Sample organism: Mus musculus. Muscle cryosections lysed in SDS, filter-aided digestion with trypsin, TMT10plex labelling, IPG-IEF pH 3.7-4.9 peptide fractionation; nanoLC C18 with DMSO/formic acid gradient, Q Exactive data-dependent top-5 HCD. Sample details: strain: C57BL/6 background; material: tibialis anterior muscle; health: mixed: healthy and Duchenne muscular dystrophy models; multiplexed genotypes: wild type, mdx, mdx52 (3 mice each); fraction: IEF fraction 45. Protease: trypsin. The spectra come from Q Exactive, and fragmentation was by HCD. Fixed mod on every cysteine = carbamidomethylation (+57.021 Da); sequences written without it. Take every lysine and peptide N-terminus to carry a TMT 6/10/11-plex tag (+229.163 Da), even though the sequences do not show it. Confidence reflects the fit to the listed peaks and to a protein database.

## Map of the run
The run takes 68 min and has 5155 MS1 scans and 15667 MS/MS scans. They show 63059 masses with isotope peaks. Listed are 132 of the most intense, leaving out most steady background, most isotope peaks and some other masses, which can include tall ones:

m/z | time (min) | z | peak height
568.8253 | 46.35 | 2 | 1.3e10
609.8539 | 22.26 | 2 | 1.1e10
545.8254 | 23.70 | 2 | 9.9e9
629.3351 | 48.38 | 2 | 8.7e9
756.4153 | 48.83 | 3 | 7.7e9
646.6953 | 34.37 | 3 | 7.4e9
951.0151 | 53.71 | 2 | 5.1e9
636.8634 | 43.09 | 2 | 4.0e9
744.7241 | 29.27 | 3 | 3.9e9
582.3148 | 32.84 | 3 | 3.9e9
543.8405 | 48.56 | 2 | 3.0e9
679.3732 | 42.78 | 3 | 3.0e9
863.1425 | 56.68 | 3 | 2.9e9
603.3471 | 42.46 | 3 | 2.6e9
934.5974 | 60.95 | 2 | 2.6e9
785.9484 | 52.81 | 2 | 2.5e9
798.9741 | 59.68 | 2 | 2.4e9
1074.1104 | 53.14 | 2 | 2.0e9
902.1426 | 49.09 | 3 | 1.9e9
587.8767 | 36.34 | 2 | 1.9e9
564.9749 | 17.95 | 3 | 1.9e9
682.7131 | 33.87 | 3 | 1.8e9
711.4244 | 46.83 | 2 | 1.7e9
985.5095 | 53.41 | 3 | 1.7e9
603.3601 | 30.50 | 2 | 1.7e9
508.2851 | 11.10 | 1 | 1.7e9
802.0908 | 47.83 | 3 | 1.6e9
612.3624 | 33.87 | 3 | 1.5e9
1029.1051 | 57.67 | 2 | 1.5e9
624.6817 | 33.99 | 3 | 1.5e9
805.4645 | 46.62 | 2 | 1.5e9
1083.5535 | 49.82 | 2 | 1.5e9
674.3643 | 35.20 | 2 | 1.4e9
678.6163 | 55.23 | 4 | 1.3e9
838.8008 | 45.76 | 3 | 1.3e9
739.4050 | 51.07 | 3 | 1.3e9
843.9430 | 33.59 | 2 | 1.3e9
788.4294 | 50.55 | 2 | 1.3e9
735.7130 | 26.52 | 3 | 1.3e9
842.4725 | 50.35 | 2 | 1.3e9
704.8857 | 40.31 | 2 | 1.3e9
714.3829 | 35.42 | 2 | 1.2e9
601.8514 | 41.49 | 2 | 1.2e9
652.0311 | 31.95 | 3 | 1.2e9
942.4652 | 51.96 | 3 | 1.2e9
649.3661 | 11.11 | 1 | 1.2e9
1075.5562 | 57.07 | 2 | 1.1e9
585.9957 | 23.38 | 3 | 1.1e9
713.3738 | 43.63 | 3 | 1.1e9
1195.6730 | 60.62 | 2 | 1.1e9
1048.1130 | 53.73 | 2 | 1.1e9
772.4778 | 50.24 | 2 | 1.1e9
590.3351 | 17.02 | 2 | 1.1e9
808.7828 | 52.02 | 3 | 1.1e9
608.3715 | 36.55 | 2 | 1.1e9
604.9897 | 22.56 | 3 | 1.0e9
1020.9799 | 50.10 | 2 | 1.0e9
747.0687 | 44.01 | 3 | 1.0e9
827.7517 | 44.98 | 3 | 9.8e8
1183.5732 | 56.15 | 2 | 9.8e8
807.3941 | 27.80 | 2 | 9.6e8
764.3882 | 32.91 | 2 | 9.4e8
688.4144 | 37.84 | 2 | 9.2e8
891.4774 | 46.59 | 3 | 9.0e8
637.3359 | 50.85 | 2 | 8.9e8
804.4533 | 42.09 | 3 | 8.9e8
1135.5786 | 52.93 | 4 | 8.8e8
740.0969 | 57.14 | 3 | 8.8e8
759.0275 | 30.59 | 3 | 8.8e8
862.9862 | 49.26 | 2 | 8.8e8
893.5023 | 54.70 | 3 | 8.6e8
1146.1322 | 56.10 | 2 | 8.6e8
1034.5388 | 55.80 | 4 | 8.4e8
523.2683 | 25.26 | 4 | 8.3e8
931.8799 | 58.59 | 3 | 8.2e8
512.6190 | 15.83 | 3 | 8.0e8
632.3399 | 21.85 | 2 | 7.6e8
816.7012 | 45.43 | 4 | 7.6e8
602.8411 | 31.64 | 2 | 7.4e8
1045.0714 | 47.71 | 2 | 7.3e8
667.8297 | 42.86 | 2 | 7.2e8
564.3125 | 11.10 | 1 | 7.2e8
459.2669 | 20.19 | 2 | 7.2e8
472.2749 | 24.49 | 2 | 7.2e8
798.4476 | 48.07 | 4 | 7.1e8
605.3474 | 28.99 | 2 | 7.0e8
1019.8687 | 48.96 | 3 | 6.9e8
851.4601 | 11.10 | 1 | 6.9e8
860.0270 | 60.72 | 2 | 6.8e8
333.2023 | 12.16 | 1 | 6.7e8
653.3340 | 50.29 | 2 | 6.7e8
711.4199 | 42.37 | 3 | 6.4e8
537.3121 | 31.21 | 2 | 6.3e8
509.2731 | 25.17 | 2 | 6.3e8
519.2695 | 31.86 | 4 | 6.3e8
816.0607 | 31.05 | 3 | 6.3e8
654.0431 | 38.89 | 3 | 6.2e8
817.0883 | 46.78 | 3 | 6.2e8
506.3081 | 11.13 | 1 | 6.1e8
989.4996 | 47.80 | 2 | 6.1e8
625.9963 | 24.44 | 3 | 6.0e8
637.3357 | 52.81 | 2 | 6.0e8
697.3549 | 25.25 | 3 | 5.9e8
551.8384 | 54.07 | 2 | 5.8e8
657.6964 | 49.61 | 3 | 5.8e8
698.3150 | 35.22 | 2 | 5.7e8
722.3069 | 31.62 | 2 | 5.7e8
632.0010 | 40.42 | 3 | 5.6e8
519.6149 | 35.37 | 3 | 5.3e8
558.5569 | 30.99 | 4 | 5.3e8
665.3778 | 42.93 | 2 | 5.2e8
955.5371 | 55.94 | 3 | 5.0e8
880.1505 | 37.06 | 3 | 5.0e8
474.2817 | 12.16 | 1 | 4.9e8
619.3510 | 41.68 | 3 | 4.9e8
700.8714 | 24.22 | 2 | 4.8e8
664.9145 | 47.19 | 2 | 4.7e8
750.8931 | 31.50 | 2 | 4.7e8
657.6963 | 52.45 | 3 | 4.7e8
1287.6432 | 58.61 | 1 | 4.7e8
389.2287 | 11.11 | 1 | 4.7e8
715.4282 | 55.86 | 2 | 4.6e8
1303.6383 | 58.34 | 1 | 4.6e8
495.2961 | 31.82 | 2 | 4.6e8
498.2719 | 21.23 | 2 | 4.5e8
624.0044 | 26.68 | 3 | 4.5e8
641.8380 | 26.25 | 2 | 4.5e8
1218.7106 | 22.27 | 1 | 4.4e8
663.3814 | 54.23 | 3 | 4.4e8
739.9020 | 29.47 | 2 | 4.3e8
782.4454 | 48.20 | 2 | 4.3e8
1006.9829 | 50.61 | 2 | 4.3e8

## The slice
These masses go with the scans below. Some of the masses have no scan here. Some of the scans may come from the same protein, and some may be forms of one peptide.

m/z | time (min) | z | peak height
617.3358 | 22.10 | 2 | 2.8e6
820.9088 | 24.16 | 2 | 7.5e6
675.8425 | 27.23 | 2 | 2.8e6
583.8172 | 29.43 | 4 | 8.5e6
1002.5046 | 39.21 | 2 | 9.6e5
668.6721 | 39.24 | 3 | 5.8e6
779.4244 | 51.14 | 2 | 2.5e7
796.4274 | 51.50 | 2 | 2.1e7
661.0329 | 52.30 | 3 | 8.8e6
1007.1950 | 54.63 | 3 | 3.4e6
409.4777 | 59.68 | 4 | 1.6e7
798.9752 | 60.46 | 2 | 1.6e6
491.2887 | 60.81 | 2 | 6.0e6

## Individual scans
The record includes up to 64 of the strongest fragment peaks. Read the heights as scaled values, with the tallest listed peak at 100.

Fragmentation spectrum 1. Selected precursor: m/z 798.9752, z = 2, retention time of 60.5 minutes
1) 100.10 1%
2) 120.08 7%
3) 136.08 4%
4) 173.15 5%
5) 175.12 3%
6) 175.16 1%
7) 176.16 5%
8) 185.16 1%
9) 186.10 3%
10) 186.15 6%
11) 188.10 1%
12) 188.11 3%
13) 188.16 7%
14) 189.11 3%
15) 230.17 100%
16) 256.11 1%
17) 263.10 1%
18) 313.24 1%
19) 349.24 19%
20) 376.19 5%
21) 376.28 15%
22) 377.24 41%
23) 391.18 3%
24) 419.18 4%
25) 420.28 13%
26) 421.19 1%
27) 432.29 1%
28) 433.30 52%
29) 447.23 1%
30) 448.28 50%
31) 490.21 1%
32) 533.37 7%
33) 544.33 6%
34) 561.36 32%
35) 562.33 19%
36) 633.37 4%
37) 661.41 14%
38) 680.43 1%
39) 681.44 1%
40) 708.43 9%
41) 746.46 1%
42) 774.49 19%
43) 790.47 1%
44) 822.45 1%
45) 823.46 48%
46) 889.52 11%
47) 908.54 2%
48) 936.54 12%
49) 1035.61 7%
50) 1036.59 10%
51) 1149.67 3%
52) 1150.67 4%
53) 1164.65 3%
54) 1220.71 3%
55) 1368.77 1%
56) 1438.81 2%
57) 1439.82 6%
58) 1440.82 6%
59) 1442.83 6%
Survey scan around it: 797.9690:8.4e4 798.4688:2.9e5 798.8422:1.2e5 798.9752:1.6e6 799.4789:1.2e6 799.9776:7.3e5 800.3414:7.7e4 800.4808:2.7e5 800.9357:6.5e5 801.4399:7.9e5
Annotated peaks: y(1) = 376.28; y(2) = 433.30; y(3) = 562.33; y(4) = 661.41; y(5) = 774.49; y(6) = 889.52; y(7) = 1036.59; y(8) = 1149.67; y(9) = 1220.71; b(1) = 377.24; b(2) = 448.28; b(3) = 561.36; b(4) = 708.43; b(5) = 823.46; b(6) = 936.54; b(7) = 1035.61; b(8) = 1164.65; y(3)-H2O = 544.33; a(1) = 349.24; a(2) = 420.28; a(3) = 533.37; a(4) = 680.43; internal-FD = 263.10; internal-LFD = 376.19; internal-ALFD = 447.23; immonium F = 120.08; cleaved tag = 230.17; y(8) isotope = 1150.67
Ranked matches:
1) FALFDLVEGK	0.99
Source protein: Myomesin-1 (Myom1, Q62234)

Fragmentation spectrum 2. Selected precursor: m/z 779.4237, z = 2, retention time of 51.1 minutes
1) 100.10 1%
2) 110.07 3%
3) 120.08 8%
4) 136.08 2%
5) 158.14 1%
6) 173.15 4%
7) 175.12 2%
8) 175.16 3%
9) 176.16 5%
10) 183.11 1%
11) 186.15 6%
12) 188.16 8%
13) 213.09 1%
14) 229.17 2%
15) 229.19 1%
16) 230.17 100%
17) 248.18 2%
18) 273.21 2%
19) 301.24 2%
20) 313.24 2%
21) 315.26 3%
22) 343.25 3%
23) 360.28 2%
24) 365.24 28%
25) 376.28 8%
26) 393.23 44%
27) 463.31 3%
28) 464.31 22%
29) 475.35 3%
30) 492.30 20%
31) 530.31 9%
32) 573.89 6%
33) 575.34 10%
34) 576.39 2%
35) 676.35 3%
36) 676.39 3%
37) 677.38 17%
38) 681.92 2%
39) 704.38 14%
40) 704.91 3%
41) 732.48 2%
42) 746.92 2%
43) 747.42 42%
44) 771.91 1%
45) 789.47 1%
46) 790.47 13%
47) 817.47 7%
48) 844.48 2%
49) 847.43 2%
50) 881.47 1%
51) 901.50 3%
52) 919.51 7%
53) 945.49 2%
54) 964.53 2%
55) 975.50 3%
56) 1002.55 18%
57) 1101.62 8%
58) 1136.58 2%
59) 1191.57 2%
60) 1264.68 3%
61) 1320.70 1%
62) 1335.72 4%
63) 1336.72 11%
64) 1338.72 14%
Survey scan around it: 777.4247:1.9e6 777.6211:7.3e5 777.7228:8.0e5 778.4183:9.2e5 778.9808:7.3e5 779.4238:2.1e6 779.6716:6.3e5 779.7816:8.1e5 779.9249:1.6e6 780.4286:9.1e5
Annotated peaks: y(1) = 376.28; y(3) = 530.31; y(4) = 677.38; y(5) = 790.47; y(6) = 919.51; b(1) = 393.23; b(2) = 492.30; b(5) = 881.47; y(6)-H2O = 901.50; y(7)-CH4SO = 1002.55; y(8)-CH4SO = 1101.62; b(3)-CH4SO = 575.34; b(4)-CH4SO = 704.38; b(5)-CH4SO = 817.47; b(6)-CH4SO = 964.53; a(1) = 365.24; a(2) = 464.31; prec-CH4SO++ = 747.42; immonium F = 120.08; immonium Y = 136.08; cleaved tag = 230.17
Ranked matches:
1) YVM[+15.9949]ELFD[-18.0106]GK	0.90
Source protein: Myomesin-1 (Myom1, Q62234)

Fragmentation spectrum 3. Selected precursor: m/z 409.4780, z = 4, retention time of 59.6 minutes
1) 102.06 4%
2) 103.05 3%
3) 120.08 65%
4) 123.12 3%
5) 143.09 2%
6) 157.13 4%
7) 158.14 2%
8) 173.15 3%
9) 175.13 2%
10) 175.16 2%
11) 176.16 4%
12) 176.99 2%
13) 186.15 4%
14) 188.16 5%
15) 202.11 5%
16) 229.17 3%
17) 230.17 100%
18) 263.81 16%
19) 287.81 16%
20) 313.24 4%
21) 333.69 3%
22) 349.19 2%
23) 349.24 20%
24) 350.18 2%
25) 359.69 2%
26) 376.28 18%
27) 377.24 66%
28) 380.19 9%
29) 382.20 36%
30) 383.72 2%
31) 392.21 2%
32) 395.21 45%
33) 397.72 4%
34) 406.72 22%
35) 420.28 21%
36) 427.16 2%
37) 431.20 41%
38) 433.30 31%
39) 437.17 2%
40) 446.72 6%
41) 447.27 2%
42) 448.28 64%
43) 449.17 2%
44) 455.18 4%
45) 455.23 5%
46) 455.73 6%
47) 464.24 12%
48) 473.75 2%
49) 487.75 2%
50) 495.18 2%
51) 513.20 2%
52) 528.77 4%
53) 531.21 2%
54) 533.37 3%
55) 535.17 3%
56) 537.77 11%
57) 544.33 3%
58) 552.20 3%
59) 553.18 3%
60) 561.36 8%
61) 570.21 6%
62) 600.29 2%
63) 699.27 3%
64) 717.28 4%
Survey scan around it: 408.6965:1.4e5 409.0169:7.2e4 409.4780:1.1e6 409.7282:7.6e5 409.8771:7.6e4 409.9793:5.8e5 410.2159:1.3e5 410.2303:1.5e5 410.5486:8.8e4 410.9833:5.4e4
Annotated peaks: no assignments
Ranked matches: not identified

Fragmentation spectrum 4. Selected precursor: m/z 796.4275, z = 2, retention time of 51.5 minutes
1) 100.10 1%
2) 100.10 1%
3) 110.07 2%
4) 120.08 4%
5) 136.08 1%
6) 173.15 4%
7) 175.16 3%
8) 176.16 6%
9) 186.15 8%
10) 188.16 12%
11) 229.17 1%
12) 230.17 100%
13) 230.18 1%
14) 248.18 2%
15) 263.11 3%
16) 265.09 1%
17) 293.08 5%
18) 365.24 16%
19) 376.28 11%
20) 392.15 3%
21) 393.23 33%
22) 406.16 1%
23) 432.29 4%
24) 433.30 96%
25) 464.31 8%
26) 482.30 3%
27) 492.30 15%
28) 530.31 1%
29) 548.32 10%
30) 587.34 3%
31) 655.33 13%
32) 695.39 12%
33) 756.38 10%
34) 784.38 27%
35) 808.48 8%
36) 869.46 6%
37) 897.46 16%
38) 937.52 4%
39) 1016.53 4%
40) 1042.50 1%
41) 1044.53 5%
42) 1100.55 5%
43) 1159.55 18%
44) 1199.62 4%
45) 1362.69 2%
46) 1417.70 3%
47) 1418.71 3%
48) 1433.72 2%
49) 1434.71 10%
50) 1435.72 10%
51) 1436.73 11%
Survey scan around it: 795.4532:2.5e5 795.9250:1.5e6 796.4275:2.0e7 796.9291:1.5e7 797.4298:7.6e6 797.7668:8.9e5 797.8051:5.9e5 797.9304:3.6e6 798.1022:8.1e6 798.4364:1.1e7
Relative to scan 2, the neutral mass is about 34.01 Da heavier. Shared peaks include scan 2's b(1), b(2) and y(1).
Annotated peaks: y(1) = 376.28; y(2) = 433.30; y(3) = 548.32; y(4) = 695.39; y(5) = 808.48; y(6) = 937.52; y(7) = 1100.55; y(8) = 1199.62; b(1) = 393.23; b(2) = 492.30; b(3) = 655.33; b(4) = 784.38; b(5) = 897.46; b(6) = 1044.53; b(7) = 1159.55; y(3)-H2O = 530.31; a(1) = 365.24; a(2) = 464.31; a(4) = 756.38; a(5) = 869.46; a(6) = 1016.53; internal-VM[+31.9898] = 263.11; internal-M[+31.9898]E-CO = 265.09; internal-M[+31.9898]E = 293.08; internal-VM[+31.9898]E = 392.15; internal-M[+31.9898]EL = 406.16; immonium F = 120.08; immonium Y = 136.08; cleaved tag = 230.17
Ranked matches:
1) YVM[+31.9898]ELFDGK	0.90
Source protein: Myomesin-1 (Myom1, Q62234)

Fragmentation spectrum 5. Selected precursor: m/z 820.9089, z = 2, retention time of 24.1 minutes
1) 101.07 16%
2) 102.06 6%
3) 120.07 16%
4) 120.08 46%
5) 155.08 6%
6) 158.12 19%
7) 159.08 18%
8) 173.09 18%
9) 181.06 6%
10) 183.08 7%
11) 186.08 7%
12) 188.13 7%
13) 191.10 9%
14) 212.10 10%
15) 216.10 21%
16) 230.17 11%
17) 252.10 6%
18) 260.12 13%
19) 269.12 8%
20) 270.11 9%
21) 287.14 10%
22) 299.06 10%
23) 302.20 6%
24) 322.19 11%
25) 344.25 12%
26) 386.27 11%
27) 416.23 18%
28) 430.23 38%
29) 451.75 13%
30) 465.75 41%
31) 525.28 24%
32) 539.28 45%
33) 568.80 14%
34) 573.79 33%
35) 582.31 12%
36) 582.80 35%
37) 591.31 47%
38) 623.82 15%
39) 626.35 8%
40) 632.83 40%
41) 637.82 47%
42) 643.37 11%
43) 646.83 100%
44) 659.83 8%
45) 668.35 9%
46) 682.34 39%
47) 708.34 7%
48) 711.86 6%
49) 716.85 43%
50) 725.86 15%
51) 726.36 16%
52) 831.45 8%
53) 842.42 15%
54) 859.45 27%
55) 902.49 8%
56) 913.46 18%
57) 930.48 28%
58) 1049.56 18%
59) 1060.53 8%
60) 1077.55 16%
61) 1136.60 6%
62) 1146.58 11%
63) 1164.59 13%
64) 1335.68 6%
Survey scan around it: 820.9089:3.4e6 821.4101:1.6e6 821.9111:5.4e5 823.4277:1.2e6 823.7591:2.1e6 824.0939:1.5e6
Annotated peaks: y(1) = 120.07; y(2) = 191.10; b(1) = 386.27; b(3) = 643.37; b(5) = 859.45; b(6) = 930.48; b(6)++ = 465.75; b(7) = 1077.55; b(7)++ = 539.28; b(8) = 1164.59; b(8)++ = 582.80; b(9)++ = 646.83; b(10)++ = 682.34; b(11)++ = 725.86; y(1)-H2O = 102.06; y(2)-H2O = 173.09; y(3)-H2O = 260.12; b(3)-NH3 = 626.35; b(5)-NH3 = 842.42; b(6)-NH3 = 913.46; b(7)-NH3 = 1060.53; b(8)-H2O = 1146.58; b(8)-H2O++ = 573.79; b(9)-H2O++ = 637.82; b(11)-H2O++ = 716.85; a(5) = 831.45; a(6) = 902.49; a(7) = 1049.56; a(8) = 1136.60; internal-AS = 159.08; internal-SQ = 216.10; internal-SQA-H2O = 269.12; internal-SQA = 287.14; immonium Q = 101.07; immonium F = 120.08; cleaved tag = 230.17; b(11)++ isotope = 726.36
Ranked matches:
1) RQESEAFSQASAT	0.99
Source protein: Myomesin-1 (Myom1, Q62234)

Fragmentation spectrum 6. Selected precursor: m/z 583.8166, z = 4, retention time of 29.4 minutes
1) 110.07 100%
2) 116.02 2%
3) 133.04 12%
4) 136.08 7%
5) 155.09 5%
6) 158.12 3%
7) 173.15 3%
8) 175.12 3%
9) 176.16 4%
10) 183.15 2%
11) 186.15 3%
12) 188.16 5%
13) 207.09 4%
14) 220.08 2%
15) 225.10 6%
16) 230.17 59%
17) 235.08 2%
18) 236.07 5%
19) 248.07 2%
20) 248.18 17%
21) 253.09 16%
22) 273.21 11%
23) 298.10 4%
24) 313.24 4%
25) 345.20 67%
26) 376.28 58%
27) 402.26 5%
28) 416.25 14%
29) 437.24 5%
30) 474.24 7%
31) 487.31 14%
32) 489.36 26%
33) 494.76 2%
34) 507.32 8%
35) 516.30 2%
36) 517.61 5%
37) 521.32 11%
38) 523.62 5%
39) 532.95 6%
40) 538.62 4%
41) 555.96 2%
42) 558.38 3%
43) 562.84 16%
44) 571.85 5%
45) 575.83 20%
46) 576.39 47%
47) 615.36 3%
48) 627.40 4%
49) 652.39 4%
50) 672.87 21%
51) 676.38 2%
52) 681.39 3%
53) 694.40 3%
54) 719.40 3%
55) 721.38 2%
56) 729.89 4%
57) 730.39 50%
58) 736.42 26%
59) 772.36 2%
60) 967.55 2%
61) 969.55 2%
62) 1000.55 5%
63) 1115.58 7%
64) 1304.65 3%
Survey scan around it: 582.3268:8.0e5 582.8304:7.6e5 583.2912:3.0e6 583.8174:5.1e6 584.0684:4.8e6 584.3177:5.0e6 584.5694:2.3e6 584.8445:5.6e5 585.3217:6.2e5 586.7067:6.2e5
Annotated peaks: y(1) = 376.28; y(2) = 489.36; y(3) = 576.39; y(4) = 736.42; y(5)++ = 437.24; y(6)++ = 494.76; b(1) = 345.20; b(2) = 474.24; b(3)++ = 416.25; b(5)++ = 521.32; b(6)++ = 571.85; b(7)++ = 615.36; b(8)++ = 672.87; b(9)++ = 730.39; b(10)+++ = 532.95; y(3)-H2O = 558.38; y(4)-NH3 = 719.40; b(6)-H2O++ = 562.84; b(9)-H2O++ = 721.38; internal-CS-CO = 220.08; internal-DH-CO = 225.10; internal-CS = 248.07; internal-DH = 253.09; internal-HC = 298.10; internal-EK = 487.31; immonium H = 110.07; immonium C(cam) = 133.04; cleaved tag = 230.17
Ranked matches:
1) N[+0.9840]EKPLTSDDHCSLK	0.99
Source protein: Myomesin-1 (Myom1, Q62234)

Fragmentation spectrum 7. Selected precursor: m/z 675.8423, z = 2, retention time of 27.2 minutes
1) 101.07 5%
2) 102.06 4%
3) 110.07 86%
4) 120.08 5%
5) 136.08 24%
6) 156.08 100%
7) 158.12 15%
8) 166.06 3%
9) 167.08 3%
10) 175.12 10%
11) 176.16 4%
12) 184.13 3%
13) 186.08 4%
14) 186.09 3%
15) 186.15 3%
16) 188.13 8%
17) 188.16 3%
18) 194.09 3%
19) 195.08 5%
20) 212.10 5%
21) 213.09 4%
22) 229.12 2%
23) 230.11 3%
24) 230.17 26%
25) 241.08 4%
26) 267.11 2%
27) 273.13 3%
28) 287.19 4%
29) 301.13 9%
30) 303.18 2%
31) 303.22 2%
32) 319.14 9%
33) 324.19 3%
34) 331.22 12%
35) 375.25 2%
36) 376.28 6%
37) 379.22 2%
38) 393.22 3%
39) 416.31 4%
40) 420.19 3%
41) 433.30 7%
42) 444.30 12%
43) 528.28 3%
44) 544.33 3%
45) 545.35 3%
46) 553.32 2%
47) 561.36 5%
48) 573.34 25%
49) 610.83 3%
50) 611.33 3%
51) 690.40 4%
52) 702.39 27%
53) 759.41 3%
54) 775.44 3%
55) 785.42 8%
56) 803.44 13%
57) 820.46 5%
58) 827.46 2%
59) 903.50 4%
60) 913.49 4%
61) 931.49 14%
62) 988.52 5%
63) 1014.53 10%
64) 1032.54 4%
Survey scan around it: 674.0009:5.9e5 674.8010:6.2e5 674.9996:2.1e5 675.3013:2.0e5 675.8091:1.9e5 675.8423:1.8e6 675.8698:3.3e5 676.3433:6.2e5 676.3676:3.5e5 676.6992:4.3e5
Annotated peaks: y(1) = 156.08; y(2) = 319.14; y(3) = 420.19; b(1) = 331.22; b(2) = 444.30; b(3) = 573.34; b(4) = 702.39; b(5) = 803.44; b(6) = 931.49; b(7) = 1032.54; y(2)-H2O = 301.13; b(5)-H2O = 785.42; b(6)-H2O = 913.49; b(7)-H2O = 1014.53; a(1) = 303.22; a(2) = 416.31; a(3) = 545.35; a(5) = 775.44; a(6) = 903.50; internal-TQ-H2O = 212.10; internal-TQ = 230.11; immonium Q = 101.07; immonium E = 102.06; immonium H = 110.07; immonium Y = 136.08; cleaved tag = 230.17
Ranked matches:
1) TLEETQTYH	0.99
Source protein: Myomesin-1 (Myom1, Q62234)

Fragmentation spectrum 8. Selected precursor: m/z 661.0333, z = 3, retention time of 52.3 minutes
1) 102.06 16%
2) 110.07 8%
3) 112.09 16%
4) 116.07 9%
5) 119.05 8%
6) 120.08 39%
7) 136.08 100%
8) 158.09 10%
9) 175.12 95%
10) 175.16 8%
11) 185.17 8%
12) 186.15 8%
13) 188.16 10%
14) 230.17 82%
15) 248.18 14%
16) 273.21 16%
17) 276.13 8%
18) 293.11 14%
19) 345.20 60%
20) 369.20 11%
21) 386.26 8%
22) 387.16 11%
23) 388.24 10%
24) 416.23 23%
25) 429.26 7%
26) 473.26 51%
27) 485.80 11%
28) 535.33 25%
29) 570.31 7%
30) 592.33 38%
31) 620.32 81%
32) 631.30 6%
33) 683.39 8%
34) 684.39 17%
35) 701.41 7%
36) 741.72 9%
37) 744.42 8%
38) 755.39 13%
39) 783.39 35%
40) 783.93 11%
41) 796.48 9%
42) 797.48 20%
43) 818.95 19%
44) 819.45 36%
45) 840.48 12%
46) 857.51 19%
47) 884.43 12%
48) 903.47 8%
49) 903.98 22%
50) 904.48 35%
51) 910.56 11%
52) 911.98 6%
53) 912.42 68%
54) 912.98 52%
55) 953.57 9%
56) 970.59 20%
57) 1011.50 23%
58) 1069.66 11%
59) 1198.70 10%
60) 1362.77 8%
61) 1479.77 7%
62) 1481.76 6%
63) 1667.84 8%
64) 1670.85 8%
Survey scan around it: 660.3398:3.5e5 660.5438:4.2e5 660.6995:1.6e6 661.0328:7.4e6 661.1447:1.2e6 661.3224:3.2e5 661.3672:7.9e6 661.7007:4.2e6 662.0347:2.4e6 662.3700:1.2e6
Annotated peaks: y(1) = 175.12; y(3) = 387.16; y(4) = 744.42; y(5) = 857.51; y(5)++ = 429.26; y(6) = 970.59; y(6)++ = 485.80; y(7) = 1069.66; y(7)++ = 535.33; y(8) = 1198.70; y(12)++ = 818.95; b(1) = 345.20; b(2) = 416.23; b(3) = 473.26; b(4) = 620.32; b(5) = 783.39; b(7) = 1011.50; y(1)-NH3 = 158.09; y(5)-NH3 = 840.48; y(6)-NH3 = 953.57; a(2) = 388.24; a(4) = 592.33; a(5) = 755.39; internal-AGF = 276.13; internal-YE = 293.11; internal-KD[-18.0106]D = 570.31; internal-LKD[-18.0106]D = 683.39; immonium E = 102.06; immonium R-NH3 = 112.09; immonium F = 120.08; immonium Y = 136.08; cleaved tag = 230.17; y(12)++ isotope = 819.45
Ranked matches:
1) DAGFYEVILKD[-18.0106]DR	0.45
2) DAGFYEVILKDD[-18.0106]R	0.45
The doubt is over which residue is modified.
Source protein: Myomesin-1 (Myom1, Q62234)

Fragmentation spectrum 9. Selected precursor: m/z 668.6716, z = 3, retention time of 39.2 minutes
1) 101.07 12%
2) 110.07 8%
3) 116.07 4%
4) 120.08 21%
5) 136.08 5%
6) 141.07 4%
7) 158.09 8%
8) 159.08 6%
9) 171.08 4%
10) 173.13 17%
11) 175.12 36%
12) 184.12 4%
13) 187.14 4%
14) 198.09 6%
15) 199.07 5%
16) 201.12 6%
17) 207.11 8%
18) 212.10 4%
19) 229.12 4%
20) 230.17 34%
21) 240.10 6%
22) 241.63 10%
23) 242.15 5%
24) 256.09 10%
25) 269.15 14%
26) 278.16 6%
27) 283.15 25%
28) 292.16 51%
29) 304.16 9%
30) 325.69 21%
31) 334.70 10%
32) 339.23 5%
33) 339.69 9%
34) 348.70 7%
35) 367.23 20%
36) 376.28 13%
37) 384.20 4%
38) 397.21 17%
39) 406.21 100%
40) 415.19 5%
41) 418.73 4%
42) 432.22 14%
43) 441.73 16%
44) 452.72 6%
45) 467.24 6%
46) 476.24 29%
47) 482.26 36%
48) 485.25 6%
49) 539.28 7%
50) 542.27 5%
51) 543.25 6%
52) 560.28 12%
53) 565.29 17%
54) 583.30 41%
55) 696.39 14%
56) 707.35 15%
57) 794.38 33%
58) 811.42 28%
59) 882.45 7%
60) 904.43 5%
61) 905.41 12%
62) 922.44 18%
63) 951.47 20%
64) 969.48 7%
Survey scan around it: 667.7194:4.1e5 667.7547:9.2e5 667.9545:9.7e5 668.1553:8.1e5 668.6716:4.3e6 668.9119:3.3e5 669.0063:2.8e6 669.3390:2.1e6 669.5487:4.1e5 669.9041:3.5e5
Annotated peaks: y(1) = 175.12; y(2) = 304.16; y(3) = 432.22; y(4) = 560.28; y(5) = 707.35; y(6) = 794.38; y(7) = 922.44; b(1) = 367.23; b(1)++ = 184.12; b(2) = 482.26; b(2)++ = 241.63; b(3) = 583.30; b(3)++ = 292.16; b(4) = 696.39; b(4)++ = 348.70; b(5) = 811.42; b(5)++ = 406.21; b(6) = 882.45; b(6)++ = 441.73; b(7) = 969.48; b(7)++ = 485.25; y(1)-NH3 = 158.09; y(3)-NH3 = 415.19; y(4)-H2O = 542.27; y(4)-NH3 = 543.25; y(7)-H2O = 904.43; y(7)-NH3 = 905.41; y(7)-H2O++ = 452.72; b(3)-H2O = 565.29; b(3)-H2O++ = 283.15; b(4)-H2O++ = 339.69; b(5)-H2O++ = 397.21; b(7)-H2O = 951.47; b(7)-H2O++ = 476.24; a(1) = 339.23; internal-AS-H2O = 141.07; internal-AS = 159.08; internal-SL-CO = 173.13; internal-SL = 201.12; internal-LD = 229.12; internal-LQ = 242.15; immonium Q = 101.07; immonium H = 110.07; immonium F = 120.08; cleaved tag = 230.17
Ranked matches:
1) HDTLDASLQSFQQER	0.99
Source protein: Spectrin alpha chain, erythrocytic 1 (Spta1, P08032)

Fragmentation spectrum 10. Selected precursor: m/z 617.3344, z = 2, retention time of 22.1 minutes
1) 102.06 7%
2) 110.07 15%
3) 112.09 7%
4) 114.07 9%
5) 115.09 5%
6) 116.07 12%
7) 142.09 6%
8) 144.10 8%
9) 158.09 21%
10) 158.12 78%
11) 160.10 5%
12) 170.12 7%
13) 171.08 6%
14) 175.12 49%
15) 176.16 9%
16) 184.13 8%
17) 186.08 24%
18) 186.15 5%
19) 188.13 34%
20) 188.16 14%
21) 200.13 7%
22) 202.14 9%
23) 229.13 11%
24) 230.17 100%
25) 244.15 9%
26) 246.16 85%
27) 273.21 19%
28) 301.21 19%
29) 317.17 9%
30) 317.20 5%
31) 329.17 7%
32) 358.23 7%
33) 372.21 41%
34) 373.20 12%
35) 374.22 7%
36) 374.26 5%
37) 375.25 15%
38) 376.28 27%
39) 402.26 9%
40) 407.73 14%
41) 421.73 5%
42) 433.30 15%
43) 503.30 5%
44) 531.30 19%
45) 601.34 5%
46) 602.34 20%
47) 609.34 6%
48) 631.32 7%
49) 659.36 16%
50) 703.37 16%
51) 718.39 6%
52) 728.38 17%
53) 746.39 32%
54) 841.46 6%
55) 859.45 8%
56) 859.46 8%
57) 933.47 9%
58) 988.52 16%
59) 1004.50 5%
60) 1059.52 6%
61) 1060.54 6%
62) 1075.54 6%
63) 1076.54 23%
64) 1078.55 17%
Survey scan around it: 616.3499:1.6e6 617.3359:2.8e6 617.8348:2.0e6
Annotated peaks: y(1) = 175.12; y(2) = 246.16; y(7) = 703.37; y(9) = 933.47; b(1) = 301.21; b(2) = 402.26; b(3) = 531.30; b(4) = 602.34; b(5) = 659.36; b(6) = 746.39; b(8) = 988.52; y(1)-NH3 = 158.09; y(2)-NH3 = 229.13; b(6)-H2O = 728.38; b(7)-H2O = 841.46; a(1) = 273.21; a(2) = 374.26; a(3) = 503.30; a(6) = 718.39; immonium E = 102.06; immonium R-NH3 = 112.09; cleaved tag = 230.17
Ranked matches:
1) ATEAGSLEAR	0.99
Source protein: Rho guanine nucleotide exchange factor 2 (Arhgef2, Q60875)

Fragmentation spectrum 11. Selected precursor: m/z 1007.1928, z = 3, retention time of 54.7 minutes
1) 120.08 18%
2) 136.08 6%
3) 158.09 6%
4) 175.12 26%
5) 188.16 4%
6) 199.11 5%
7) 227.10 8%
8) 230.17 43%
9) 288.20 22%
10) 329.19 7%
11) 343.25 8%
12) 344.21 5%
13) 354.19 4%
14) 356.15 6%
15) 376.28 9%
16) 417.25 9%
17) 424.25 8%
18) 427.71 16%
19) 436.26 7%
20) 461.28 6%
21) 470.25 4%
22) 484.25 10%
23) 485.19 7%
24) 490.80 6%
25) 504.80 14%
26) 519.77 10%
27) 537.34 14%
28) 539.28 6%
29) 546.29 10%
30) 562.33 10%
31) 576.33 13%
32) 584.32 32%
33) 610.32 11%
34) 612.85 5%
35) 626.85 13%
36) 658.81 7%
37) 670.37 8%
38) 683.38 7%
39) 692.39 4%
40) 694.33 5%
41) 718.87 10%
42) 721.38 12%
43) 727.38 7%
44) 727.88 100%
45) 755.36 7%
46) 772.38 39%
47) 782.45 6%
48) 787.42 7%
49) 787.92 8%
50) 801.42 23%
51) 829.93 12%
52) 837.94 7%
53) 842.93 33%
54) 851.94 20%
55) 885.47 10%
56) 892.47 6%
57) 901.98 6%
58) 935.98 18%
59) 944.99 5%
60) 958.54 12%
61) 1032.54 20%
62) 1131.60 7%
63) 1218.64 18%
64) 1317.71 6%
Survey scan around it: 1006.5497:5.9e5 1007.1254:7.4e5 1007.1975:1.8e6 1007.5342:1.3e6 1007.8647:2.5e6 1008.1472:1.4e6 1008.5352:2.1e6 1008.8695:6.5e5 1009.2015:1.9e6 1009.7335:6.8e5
Annotated peaks: y(1) = 175.12; y(2) = 288.20; y(3) = 417.25; y(4) = 546.29; y(6) = 772.38; y(7) = 885.47; y(8) = 1032.54; y(9) = 1131.60; y(10) = 1218.64; y(11) = 1317.71; b(1) = 344.21; b(4)++ = 461.28; b(5)++ = 504.80; b(6)++ = 576.33; b(7)++ = 626.85; b(8)++ = 670.37; b(9)++ = 727.88; b(10)++ = 801.42; b(11)++ = 851.94; b(13)++ = 944.99; y(1)-NH3 = 158.09; y(6)-NH3 = 755.36; b(9)-H2O++ = 718.87; b(11)-H2O++ = 842.93; b(12)-H2O++ = 892.47; b(13)-H2O++ = 935.98; internal-PE-CO = 199.11; internal-PE = 227.10; internal-PEE = 356.15; internal-PEEE = 485.19; immonium F = 120.08; immonium Y = 136.08; cleaved tag = 230.17
Ranked matches:
1) NKYGSE[+14.0157]TSDFTVSVFIPEEELR	0.90
Source protein: Myomesin-1 (Myom1, Q62234)

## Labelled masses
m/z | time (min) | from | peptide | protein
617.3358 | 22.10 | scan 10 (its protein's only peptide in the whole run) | ATEAGSLEAR | Arhgef2 (rests on one peptide)
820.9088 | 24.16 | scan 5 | RQESEAFSQASAT | Myom1
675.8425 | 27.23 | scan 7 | TLEETQTYH | Myom1
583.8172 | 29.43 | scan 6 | N[+0.9840]EKPLTSDDHCSLK | Myom1
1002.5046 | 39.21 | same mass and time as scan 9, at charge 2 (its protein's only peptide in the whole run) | HDTLDASLQSFQQER | Spta1 (rests on one peptide)
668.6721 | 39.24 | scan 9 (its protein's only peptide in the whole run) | HDTLDASLQSFQQER | Spta1 (rests on one peptide)
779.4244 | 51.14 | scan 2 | YVM[+15.9949]ELFD[-18.0106]GK | Myom1
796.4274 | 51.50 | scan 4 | YVM[+31.9898]ELFDGK | Myom1
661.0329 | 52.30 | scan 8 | DAGFYEVILKD[-18.0106]DR (site uncertain) | Myom1
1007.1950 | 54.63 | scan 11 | NKYGSE[+14.0157]TSDFTVSVFIPEEELR | Myom1
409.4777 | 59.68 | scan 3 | unknown | -
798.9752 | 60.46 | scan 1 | FALFDLVEGK | Myom1
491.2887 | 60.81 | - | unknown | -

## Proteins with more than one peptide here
- Scans 1, 2, 4, 5, 6, 7, 8 and 11: 7 peptides of Myomesin-1 (Myom1, Q62234). These scans cover residues 55-67, 238-246, 677-686, 1404-1416, 1511-1519, 1591-1604 and 1632-1653 of its 1667 residues.